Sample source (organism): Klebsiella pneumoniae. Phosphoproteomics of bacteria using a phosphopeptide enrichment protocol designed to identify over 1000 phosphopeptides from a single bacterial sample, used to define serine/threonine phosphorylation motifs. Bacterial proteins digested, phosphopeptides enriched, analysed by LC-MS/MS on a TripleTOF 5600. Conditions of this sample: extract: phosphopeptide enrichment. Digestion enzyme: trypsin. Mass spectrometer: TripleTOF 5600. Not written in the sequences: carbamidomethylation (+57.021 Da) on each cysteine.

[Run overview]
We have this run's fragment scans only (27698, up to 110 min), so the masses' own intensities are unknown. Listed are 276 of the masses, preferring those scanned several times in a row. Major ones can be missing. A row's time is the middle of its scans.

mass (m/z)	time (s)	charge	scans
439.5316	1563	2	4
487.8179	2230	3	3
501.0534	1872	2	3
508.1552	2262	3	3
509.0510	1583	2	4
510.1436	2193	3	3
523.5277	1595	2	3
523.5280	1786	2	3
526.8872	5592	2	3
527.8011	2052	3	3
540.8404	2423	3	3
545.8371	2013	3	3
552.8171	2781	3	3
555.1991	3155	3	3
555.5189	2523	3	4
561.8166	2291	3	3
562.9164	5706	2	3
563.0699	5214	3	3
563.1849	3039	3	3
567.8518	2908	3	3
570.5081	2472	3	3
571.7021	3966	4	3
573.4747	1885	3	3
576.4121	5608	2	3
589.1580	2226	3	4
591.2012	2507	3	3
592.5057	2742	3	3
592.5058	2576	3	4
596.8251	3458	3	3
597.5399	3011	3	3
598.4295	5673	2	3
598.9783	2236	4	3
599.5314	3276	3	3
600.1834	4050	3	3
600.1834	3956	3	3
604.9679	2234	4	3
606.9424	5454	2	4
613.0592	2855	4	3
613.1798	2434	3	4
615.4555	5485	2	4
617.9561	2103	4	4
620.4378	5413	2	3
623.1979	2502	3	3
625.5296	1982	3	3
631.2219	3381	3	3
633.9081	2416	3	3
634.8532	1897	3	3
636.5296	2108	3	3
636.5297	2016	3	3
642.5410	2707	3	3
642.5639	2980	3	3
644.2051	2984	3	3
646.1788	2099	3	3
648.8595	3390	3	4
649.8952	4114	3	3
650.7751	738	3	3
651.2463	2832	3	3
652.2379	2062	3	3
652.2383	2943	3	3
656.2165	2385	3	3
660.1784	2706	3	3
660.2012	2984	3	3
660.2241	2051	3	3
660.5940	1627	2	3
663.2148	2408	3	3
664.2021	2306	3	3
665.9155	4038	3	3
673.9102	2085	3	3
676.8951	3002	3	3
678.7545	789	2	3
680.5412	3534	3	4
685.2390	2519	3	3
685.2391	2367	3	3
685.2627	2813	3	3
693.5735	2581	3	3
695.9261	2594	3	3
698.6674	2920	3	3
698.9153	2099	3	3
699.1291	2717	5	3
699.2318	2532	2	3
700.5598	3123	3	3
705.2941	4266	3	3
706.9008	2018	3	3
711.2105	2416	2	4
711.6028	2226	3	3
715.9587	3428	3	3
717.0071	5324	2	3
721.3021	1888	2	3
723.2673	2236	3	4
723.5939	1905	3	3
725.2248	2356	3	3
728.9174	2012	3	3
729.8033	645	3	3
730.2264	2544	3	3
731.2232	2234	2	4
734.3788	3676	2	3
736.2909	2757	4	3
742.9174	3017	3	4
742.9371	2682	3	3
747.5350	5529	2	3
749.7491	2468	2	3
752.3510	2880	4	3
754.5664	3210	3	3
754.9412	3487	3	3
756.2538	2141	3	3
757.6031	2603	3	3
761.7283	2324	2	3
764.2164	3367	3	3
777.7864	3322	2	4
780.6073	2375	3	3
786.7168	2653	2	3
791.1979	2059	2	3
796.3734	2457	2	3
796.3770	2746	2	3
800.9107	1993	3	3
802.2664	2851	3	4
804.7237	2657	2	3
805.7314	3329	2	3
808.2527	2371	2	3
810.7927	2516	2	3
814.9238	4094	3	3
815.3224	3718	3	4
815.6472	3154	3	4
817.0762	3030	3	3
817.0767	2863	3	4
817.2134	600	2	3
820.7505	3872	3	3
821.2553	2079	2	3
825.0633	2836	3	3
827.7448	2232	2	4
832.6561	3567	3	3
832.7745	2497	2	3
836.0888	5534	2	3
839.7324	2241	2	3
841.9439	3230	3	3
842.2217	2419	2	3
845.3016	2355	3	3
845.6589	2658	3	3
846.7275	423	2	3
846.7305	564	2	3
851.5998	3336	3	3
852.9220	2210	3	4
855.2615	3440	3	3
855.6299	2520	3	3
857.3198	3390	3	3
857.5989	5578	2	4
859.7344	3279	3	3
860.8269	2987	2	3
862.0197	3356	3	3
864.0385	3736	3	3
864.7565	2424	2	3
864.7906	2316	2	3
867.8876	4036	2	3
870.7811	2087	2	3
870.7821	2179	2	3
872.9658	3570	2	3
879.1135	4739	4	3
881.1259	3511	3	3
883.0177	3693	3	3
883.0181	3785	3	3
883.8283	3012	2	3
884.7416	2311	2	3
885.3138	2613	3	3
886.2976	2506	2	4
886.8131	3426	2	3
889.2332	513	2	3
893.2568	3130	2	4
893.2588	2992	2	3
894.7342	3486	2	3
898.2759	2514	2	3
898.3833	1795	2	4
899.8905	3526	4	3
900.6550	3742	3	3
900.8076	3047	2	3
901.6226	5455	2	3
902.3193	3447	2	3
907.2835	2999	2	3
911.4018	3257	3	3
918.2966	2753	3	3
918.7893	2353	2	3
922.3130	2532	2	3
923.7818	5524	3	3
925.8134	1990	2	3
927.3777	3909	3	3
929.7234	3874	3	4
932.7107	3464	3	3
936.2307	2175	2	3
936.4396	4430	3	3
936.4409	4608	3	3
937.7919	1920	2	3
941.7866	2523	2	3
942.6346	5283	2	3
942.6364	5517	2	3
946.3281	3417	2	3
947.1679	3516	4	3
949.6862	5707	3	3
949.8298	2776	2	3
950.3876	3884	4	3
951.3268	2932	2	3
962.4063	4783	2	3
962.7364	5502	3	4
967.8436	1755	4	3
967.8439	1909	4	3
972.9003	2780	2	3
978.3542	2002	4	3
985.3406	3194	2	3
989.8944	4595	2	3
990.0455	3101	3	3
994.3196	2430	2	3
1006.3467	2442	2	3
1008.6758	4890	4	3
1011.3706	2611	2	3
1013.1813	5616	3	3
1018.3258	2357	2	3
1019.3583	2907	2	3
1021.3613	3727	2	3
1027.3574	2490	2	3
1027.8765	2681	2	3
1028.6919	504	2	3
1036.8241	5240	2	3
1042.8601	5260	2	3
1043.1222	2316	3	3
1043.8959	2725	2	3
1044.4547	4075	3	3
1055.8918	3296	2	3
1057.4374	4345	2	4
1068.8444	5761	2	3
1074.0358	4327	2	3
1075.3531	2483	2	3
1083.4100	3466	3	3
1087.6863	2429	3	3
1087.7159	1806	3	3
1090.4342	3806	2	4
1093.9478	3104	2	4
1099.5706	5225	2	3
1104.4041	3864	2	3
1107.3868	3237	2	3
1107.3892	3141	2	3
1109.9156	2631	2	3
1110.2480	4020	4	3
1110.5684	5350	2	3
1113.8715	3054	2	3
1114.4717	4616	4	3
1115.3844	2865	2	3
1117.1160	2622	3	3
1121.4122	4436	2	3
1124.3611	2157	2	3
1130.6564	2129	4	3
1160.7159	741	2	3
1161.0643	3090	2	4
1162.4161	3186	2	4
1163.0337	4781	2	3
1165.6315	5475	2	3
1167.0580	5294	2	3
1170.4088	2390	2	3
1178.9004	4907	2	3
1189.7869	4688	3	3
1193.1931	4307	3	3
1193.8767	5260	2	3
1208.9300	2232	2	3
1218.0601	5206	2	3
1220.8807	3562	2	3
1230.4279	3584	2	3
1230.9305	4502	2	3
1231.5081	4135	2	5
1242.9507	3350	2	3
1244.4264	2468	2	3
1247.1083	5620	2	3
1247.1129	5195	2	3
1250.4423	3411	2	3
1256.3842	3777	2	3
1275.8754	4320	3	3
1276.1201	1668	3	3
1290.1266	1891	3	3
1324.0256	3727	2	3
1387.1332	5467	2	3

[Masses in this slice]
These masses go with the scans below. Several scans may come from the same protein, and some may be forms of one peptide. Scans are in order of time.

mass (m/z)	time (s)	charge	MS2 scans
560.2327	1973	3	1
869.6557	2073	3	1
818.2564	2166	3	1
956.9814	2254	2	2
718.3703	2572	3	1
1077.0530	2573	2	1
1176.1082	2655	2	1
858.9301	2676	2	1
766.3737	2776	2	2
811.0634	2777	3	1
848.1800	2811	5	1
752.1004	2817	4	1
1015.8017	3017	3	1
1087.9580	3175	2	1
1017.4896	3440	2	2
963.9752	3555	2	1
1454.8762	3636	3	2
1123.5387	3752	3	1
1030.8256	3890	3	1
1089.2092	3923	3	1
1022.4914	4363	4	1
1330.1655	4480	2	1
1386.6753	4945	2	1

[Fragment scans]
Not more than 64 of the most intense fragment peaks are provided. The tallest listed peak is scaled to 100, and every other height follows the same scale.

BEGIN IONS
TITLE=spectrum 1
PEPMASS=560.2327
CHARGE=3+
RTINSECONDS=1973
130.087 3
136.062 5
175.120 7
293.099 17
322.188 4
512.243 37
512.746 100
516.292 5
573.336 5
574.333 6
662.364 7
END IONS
Call: unassigned

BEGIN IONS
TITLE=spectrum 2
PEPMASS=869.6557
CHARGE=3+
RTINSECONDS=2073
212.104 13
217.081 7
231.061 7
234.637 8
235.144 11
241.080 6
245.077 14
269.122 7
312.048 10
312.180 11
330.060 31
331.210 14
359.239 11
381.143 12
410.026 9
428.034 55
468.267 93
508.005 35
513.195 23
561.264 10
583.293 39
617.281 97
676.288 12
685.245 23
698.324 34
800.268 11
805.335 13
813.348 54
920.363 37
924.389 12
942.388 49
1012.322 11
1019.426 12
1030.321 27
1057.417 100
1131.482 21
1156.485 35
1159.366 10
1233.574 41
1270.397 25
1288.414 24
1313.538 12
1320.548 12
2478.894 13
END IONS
Call: PNGEDGDDDDEEYVDEDDDGVRH [0.99]
Marked peaks: y2 (312.180); y4 (468.267); y4^2+ (234.637); y5 (583.293); y6 (698.324); y7 (813.348); y8 (942.388); y9 (1057.417); y10 (1156.485); b2 (212.104); b3 (269.122); b5 (513.195); b7 (685.245); b8 (800.268); b10 (1030.321); b11 (1159.366); b12 (1288.414); y8-H2O (924.389); b4-NH3 (381.143); b10-H2O (1012.322); b12-H2O (1270.397); ED-CO internal (217.081); DD internal (231.061); ED internal (245.077)

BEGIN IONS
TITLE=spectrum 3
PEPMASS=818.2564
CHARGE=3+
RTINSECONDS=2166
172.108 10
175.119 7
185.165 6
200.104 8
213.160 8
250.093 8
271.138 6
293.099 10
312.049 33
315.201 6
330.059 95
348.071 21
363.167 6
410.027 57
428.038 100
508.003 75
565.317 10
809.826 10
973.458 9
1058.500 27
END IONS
Call: unidentified

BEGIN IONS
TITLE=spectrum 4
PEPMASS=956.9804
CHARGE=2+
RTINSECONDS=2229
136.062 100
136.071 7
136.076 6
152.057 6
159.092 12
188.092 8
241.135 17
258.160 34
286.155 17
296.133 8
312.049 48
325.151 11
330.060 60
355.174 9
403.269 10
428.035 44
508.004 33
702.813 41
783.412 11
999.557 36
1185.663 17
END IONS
Call: WVSASVSVGS(ph)QKVDAGKK [0.60]; anything else [0.40]
Marked peaks: y4 (403.269); b2 (286.155); y10-H3PO4 (999.557); y12-H3PO4 (1185.663); b3-H2O (355.174); a2 (258.160); imm(W) (159.092)

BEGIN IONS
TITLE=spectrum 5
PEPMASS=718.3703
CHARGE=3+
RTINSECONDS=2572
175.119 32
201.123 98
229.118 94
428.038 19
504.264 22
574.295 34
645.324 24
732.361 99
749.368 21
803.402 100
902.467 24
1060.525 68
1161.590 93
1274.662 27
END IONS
Call: VETNAGAVHLTGTVASAAQAER [0.90]
Marked peaks: y1 (175.119); y5 (574.295); y6 (645.324); y7 (732.361); y8 (803.402); y9 (902.467); y11 (1060.525); y12 (1161.590); y13 (1274.662); b2 (229.118); a2 (201.123)

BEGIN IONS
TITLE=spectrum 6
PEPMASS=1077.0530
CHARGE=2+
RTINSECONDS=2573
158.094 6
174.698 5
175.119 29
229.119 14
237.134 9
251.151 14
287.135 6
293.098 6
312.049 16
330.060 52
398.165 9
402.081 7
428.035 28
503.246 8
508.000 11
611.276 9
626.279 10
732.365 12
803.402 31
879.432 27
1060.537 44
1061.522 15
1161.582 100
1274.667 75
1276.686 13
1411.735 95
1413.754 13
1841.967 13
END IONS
Same neutral mass as scan 5, at another charge and at about the same time. Shared peaks include that scan's b2, y1, y7, y8, y11, y12 and y13.
Call: VETNAGAVHLTGTVASAAQAER [0.90]
Marked peaks: y1 (175.119); y7 (732.365); y8 (803.402); y11 (1060.537); y12 (1161.582); y13 (1274.667); y14 (1411.735); b2 (229.119); b9 (879.432); y1-NH3 (158.094); y2-NH3 (287.135); b7-NH3 (626.279); VH internal (237.134); HL internal (251.151)

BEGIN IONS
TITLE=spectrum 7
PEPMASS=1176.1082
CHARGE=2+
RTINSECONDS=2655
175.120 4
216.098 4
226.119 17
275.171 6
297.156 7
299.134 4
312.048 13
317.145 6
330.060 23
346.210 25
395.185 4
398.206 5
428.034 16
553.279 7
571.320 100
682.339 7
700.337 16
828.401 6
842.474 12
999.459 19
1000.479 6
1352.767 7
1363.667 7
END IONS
Call: SQTVHFQGNPVSVQGTIPQAGAK [0.90]
Marked peaks: y3 (275.171); y4 (346.210); y6 (571.320); y9 (842.474); y14 (1352.767); b2 (216.098); b3 (317.145); b5 (553.279); b6 (700.337); b7 (828.401); b9 (999.459); b3-H2O (299.134); b4-H2O (398.206); b6-H2O (682.339); b13-H2O (1363.667); PQ internal (226.119); PQA internal (297.156)

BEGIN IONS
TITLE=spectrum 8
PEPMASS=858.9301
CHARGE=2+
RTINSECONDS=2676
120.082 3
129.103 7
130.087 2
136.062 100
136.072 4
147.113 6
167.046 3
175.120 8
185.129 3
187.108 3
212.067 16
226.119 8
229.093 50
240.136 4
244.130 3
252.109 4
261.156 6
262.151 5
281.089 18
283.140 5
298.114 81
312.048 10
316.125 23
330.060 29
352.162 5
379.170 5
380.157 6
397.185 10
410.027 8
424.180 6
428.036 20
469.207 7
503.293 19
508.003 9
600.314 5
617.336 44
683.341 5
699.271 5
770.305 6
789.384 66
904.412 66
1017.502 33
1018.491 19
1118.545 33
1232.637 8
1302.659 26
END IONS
Call: DNSVALTINGDNGAISR [0.90]
Marked peaks: y1 (175.120); y2 (262.151); y5 (503.293); y6 (617.336); y8 (789.384); y6-NH3 (600.314); b2-H2O (212.067); b5-H2O (469.207); b7-H2O (683.341)

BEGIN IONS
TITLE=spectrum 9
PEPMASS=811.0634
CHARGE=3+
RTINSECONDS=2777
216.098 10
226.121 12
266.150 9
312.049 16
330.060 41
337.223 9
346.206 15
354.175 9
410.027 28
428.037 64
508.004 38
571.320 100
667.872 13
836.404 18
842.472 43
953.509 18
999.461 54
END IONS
Relative to scan 7, the neutral mass is about 79.97 Da heavier. Recurring here: scan 7's b2, b9, y4, y6 and y9.
Call: SQTVHFQGNPVS(ph)VQGTIPQAGAK [0.60]; anything else [0.40]
Marked peaks: y4 (346.206); y6 (571.320); y9 (842.472); b2 (216.098); b9 (999.461); y10-NH3 (953.509); y14-H3PO4^2+ (667.872); PQAG internal (354.175)

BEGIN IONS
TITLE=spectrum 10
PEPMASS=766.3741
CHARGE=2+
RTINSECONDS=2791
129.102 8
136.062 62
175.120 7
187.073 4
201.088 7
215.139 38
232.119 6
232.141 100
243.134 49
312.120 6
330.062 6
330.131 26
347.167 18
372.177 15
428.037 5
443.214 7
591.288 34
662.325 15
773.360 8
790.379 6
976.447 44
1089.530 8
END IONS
Call: IEEALGEQAPFN(deam)GR [0.99]
Marked peaks: y1 (175.120); y2 (232.141); y3 (347.167); y5 (591.288); y6 (662.325); y7 (790.379); y9 (976.447); y10 (1089.530); b2 (243.134); b3 (372.177); b4 (443.214); y7-NH3 (773.360); a2 (215.139); GE internal (187.073); EA internal (201.088); EEA-H2O internal (312.120); EEA internal (330.131)

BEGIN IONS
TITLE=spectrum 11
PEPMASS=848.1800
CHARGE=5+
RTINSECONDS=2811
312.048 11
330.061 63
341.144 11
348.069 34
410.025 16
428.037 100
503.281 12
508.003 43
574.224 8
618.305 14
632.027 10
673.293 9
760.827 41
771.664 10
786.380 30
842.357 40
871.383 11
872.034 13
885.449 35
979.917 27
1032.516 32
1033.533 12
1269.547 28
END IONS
Call: VLSDSHFVFYNNTTSPDGAVQHQGDN(deam)RTGEGDGDDEQVK [0.30]; VLSDSHFVFYNNTTSPDGAVQHQGDNRTGEGDGDDEQVK via the M+1 peak [0.10]; VLSDSHFVFYN(deam)NTTSPDGAVQHQGDNRTGEGDGDDEQVK [0.05]; VLSDSHFVFYNN(deam)TTSPDGAVQHQGDNRTGEGDGDDEQVK [0.05]; anything else [0.50]
Marked peaks, taking the likeliest candidate: y4 (503.281); y5 (618.305); y14^2+ (760.827); y22^3+ (771.664); y24^3+ (842.357); y25^3+ (871.383); b7 (786.380); b8 (885.449); b9 (1032.516); PDGA internal (341.144)

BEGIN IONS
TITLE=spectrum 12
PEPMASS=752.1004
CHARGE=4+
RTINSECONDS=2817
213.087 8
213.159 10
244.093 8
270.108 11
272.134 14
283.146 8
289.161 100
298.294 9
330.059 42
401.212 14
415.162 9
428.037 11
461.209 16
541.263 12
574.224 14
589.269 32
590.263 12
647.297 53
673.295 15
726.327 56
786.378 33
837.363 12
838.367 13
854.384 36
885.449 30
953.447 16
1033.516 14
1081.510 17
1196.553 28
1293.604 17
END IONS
Call: VLSDSHFVFYNNTTSPDGAVQHQGDNR [0.90]
Marked peaks: y2 (289.161); y4 (461.209); y5 (589.269); y6 (726.327); y7 (854.384); y8 (953.447); y10 (1081.510); y10^2+ (541.263); y11 (1196.553); y12 (1293.604); y12^2+ (647.297); b2 (213.159); b7 (786.378); b8 (885.449); y2-NH3 (272.134); y7-NH3 (837.363); y11-NH3^2+ (590.263); PD internal (213.087); DGA internal (244.093); PDG internal (270.108); y7-NH3 13C (838.367)

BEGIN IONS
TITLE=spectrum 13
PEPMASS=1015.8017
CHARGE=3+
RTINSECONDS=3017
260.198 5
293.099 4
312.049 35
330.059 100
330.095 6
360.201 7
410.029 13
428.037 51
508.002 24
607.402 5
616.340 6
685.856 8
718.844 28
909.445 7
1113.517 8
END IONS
Call: DFHQRPQQGINDYFWMNHDGQGAGVK [0.60]; anything else [0.40]
Marked peaks: y7 (616.340); y11 (1113.517); b7 (909.445); b12^2+ (718.844)

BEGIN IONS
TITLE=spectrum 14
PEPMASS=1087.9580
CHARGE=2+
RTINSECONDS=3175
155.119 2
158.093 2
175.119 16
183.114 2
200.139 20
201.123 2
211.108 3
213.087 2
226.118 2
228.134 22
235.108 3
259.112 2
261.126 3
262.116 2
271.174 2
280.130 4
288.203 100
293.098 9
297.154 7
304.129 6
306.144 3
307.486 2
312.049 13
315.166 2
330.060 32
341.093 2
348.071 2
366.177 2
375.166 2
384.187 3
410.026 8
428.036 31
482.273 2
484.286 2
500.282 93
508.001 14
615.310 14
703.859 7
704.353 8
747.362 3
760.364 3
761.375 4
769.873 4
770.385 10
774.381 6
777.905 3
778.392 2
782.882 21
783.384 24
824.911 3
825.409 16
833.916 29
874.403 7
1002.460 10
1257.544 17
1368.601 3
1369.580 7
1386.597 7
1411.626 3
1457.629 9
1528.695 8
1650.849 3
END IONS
Call: NLSSFAAEGS(ph)ECQVDPDLR [0.99]
Marked peaks: y1 (175.119); y2 (288.203); y4 (500.282); y5 (615.310); y8 (1002.460); b2 (228.134); b3 (315.166); y1-NH3 (158.093); y2-NH3 (271.174); y4-H2O (482.273); y7-NH3 (825.409); y11-H3PO4 (1257.544); y12-H3PO4 (1386.597); y13-H3PO4 (1457.629); b2-NH3 (211.108); b3-H2O (297.154); b4-H2O (384.187); a2 (200.139); LS-H2O internal (183.114); LS internal (201.123); DP internal (213.087); SF internal (235.108); SFA internal (306.144)

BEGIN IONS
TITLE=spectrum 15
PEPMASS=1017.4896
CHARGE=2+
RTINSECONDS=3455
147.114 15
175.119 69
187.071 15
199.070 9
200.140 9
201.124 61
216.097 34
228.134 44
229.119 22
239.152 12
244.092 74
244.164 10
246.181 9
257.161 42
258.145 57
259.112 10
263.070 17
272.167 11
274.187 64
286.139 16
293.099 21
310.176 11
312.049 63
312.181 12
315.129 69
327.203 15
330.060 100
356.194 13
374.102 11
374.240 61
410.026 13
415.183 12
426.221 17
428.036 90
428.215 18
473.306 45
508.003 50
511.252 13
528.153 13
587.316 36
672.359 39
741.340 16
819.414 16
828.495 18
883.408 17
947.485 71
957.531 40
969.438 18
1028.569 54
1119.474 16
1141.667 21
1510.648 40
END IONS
Call: DLGEDM(ox)DTLAENLQVVQK [0.99]
Marked peaks: y1 (147.114); y3 (374.240); y4 (473.306); y7 (828.495); y8 (957.531); y9 (1028.569); y10 (1141.667); b2 (229.119); b3 (286.139); b4 (415.183); y2-H2O (257.161); a2 (201.124); a3 (258.145); AEN internal (315.129); QVV internal (327.203); NLQ internal (356.194); LAEN internal (428.215)

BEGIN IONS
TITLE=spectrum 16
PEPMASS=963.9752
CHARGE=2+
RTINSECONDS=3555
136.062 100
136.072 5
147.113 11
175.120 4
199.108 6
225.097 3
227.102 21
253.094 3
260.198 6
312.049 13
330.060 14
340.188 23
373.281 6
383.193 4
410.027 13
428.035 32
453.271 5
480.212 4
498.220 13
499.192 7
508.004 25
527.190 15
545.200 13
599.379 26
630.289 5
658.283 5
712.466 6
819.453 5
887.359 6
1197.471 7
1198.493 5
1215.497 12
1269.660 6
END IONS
Call: EYDHINDVNDLPELLK [0.99]
Marked peaks: y1 (147.113); y2 (260.198); y3 (373.281); y5 (599.379); y6 (712.466); y11 (1269.660); b4 (545.200); b5 (658.283); b7 (887.359); b10 (1215.497); b4-H2O (527.190); b10-H2O (1197.471); a5 (630.289); LPE internal (340.188); LPEL internal (453.271)

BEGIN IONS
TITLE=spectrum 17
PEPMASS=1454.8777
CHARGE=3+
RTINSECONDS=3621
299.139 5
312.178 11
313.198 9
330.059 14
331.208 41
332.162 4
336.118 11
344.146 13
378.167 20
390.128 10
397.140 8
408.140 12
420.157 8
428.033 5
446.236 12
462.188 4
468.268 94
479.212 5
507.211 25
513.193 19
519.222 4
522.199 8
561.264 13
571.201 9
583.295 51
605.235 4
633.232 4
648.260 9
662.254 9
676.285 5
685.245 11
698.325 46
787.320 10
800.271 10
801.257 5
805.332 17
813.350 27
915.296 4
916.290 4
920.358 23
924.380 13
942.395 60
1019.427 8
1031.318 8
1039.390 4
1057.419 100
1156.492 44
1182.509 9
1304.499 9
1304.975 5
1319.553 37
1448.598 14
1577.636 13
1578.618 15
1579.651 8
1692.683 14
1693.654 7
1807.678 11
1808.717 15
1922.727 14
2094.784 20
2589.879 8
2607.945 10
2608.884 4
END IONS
Relative to scan 2, this peptide measures about 1755.67 Da heavier. The peaks in common include scan 2's y2, y4, y5, y6, y7, y8, y9 and y10.
Call: YDVEYDGWGTYYEDPNGEDGDDDDEEYVDEDDDGVRH [0.90]
Marked peaks: y2 (312.178); y4 (468.268); y5 (583.295); y6 (698.325); y7 (813.350); y8 (942.395); y9 (1057.419); y10 (1156.492); y11 (1319.553); y12 (1448.598); y13 (1577.636); y14 (1692.683); y15 (1807.678); y16 (1922.727); y18 (2094.784); b3 (378.167); b4 (507.211); y8-H2O (924.380); a4 (479.212); GVR internal (313.198); YDG internal (336.118); DVE internal (344.146); EYD-H2O internal (390.128); EYD internal (408.140); PNGED internal (513.193); YDGW internal (522.199); YYED internal (571.201)

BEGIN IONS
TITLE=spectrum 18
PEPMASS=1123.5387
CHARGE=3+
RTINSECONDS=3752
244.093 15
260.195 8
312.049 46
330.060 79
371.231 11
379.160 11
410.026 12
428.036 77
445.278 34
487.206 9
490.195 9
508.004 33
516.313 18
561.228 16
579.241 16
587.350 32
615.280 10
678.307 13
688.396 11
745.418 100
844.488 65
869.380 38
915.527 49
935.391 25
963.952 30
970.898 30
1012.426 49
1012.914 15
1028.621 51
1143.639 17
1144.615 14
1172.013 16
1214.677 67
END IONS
Call: DAGYTAVIS(ph)HRSGETEDATIADLAVGTAAGQIK [0.40]; DAGYTAVISHRS(ph)GETEDATIADLAVGTAAGQIK [0.35]; DAGYTAVISHRSGET(ph)EDATIADLAVGTAAGQIK [0.25]
Marked peaks, taking the likeliest candidate: y2 (260.195); y4 (445.278); y5 (516.313); y6 (587.350); y7 (688.396); y8 (745.418); y9 (844.488); y10 (915.527); y11 (1028.621); y12 (1143.639); y13 (1214.677); b3 (244.093); b6 (579.241); b7 (678.307); b17^2+ (935.391); b18^2+ (970.898); y3-NH3 (371.231); b5-H2O (490.195); b6-H2O (561.228); b19-H2O^2+ (1012.426); b19-NH3^2+ (1012.914)

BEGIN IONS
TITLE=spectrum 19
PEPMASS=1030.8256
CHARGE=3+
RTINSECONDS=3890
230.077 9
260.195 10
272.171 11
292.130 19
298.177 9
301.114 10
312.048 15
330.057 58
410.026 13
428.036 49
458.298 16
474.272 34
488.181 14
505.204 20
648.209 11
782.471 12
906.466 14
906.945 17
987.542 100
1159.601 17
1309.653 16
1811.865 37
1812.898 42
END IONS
Call: GFDNACPISGFIPAAEFHGDPQNTSLSLK [0.60]; anything else [0.40]
Marked peaks: y2 (260.195); y9 (987.542); y11 (1159.601); y17 (1811.865); y17^2+ (906.466); b5 (505.204); b5-NH3 (488.181); b6-NH3 (648.209); a3 (292.130); DN internal (230.077); PIS internal (298.177); DNA internal (301.114)

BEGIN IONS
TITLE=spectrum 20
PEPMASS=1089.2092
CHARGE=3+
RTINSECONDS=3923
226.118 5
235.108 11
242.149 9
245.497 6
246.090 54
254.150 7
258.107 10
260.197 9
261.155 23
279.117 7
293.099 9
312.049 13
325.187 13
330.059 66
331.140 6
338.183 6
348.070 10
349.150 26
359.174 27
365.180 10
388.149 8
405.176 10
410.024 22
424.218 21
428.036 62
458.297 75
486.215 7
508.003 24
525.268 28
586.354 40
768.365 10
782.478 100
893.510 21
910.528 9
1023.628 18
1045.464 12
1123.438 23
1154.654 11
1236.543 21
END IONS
Call: MNIINGGEHADNNVDIQEFMIQPVGAPTLK [0.90]
Marked peaks: y2 (260.197); y4 (458.297); y6 (586.354); y8 (782.478); y9 (910.528); y10 (1023.628); y11 (1154.654); b2 (246.090); b3 (359.174); y9-NH3 (893.510); QP internal (226.118); IQ internal (242.149); PVG internal (254.150); QE internal (258.107); FM internal (279.117); QPV internal (325.187); QEF internal (405.176); DIQE internal (486.215)

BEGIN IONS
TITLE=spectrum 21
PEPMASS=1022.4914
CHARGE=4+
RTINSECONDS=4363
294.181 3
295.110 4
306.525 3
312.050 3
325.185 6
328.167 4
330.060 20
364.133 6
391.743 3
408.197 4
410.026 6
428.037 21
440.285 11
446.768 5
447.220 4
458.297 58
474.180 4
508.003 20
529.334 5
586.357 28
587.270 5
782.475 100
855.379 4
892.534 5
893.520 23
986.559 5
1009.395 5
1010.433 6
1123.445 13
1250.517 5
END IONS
Call: YSMPVPM(ox)MNIINGGEHADNNVDIQEFMIQPVGAPTLK [0.20]; YSMPVPMM(ox)NIINGGEHADNNVDIQEFMIQPVGAPTLK [0.20]; YSMPVPMMNIINGGEHADNNVDIQEFM(ox)IQPVGAPTLK [0.15]; anything else [0.45]
Marked peaks, taking the likeliest candidate: y4 (458.297); y5 (529.334); y6 (586.357); y8 (782.475); y8^2+ (391.743); y4-H2O (440.285); y9-H2O (892.534); y9-H2O^2+ (446.768); b3-H2O (364.133); PVP internal (294.181); QPV internal (325.185); MPV internal (328.167)

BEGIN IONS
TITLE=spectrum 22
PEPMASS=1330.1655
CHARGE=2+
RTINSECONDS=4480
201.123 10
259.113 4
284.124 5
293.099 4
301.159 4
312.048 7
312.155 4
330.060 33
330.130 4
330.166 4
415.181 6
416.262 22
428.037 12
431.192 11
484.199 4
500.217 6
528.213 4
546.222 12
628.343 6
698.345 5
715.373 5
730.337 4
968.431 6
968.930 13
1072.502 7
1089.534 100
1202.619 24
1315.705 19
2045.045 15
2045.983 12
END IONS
Call: AIDDVTPGEFDALLLPGGYSPDQLR [0.90]
Marked peaks: y3 (416.262); y5 (628.343); y6 (715.373); y10 (1089.534); y11 (1202.619); y12 (1315.705); y19 (2045.045); b4 (415.181); y6-NH3 (698.345); y10-NH3 (1072.502); VT internal (201.123); PGE internal (284.124); DDV internal (330.130); PGEF internal (431.192); PGEFD internal (546.222)

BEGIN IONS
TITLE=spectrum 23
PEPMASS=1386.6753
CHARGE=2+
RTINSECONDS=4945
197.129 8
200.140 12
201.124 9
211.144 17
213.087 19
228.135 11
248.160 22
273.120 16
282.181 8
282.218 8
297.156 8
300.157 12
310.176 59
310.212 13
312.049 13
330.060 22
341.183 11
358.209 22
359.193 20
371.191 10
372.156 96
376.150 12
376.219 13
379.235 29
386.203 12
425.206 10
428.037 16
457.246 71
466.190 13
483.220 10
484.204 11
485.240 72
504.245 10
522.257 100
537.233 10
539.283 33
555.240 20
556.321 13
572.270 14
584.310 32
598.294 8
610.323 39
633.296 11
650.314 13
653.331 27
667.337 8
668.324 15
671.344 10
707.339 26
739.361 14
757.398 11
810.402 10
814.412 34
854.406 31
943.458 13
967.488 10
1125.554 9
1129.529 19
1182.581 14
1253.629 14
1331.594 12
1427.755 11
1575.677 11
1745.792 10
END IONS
Call: ASNIGEIAAAGADMFVAGSAIFGQPDYK via the M+1 peak [0.90]
Marked peaks: y2 (310.176); y3 (425.206); y4 (522.257); y5 (650.314); y6 (707.339); y7 (854.406); y8 (967.488); y10 (1125.554); y11 (1182.581); y12 (1253.629); b3 (273.120); b4 (386.203); b6 (572.270); y4-H2O (504.245); y5-NH3 (633.296); b6-NH3 (555.240); b7-H2O (667.337); b7-NH3 (668.324); b8-NH3 (739.361); b9-NH3 (810.402); a4 (358.209); VAG internal (228.135); IGE internal (300.157); GEIA internal (371.191); PDY internal (376.150)

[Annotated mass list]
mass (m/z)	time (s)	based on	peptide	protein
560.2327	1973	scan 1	not assigned	-
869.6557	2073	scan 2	PNGEDGDDDDEEYVDEDDDGVRH	rraB
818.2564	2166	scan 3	not assigned	-
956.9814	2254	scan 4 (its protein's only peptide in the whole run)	WVSASVSVGS(ph)QKVDAGKK (uncertain)	TerY1 (H6U1V7), if the peptide is right (rests on one peptide)
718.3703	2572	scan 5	VETNAGAVHLTGTVASAAQAER	osmY
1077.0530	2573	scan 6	VETNAGAVHLTGTVASAAQAER	osmY
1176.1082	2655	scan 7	SQTVHFQGNPVSVQGTIPQAGAK	tpx
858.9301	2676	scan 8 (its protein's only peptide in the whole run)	DNSVALTINGDNGAISR	yfeY (rests on one peptide)
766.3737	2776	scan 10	IEEALGEQAPFN(deam)GR	eno
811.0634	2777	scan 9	SQTVHFQGNPVS(ph)VQGTIPQAGAK (uncertain)	tpx, if the peptide is right
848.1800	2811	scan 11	VLSDSHFVFYNNTTSPDGAVQHQGDN(deam)RTGEGDGDDEQVK (only a guess)	terE, if the peptide is right
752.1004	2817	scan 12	VLSDSHFVFYNNTTSPDGAVQHQGDNR	terE
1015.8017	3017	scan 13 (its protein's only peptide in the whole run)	DFHQRPQQGINDYFWMNHDGQGAGVK (uncertain)	Maltoporin (A0AAX2BU82), if the peptide is right (rests on one peptide)
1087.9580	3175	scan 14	NLSSFAAEGS(ph)ECQVDPDLR	elbB
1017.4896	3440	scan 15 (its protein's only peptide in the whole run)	DLGEDM(ox)DTLAENLQVVQK	cybC (rests on one peptide)
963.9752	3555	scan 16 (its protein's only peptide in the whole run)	EYDHINDVNDLPELLK	Inorganic pyrophosphatase (A0A2G9LFY9) (rests on one peptide)
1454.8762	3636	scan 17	YDVEYDGWGTYYEDPNGEDGDDDDEEYVDEDDDGVRH	rraB
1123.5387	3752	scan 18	DAGYTAVIS(ph)HRSGETEDATIADLAVGTAAGQIK (site uncertain)	eno
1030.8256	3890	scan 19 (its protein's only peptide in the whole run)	GFDNACPISGFIPAAEFHGDPQNTSLSLK (uncertain)	Fumarylacetoacetate hydrolase family protein (A0A927HSE5), if the peptide is right (rests on one peptide)
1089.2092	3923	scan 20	MNIINGGEHADNNVDIQEFMIQPVGAPTLK	eno
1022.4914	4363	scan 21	YSMPVPM(ox)MNIINGGEHADNNVDIQEFMIQPVGAPTLK (only a guess)	eno, if the peptide is right
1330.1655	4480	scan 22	AIDDVTPGEFDALLLPGGYSPDQLR	Glutamine amidotransferase (A0A422Z9V3)
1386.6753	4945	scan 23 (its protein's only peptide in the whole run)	ASNIGEIAAAGADMFVAGSAIFGQPDYK via the M+1 peak	rpe (rests on one peptide)

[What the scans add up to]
- Scans 2 and 17: 2 peptides of Regulator of ribonuclease activity B (rraB, A0A377UTJ8). These scans cover residues 109-145 of its 145 residues.
- Scans 10, 18 and 20: 3 peptides of Enolase (eno, A6TD53). These scans cover residues 151-180, 361-393 and 412-425 of its 432 residues. Scan 21 may belong here too.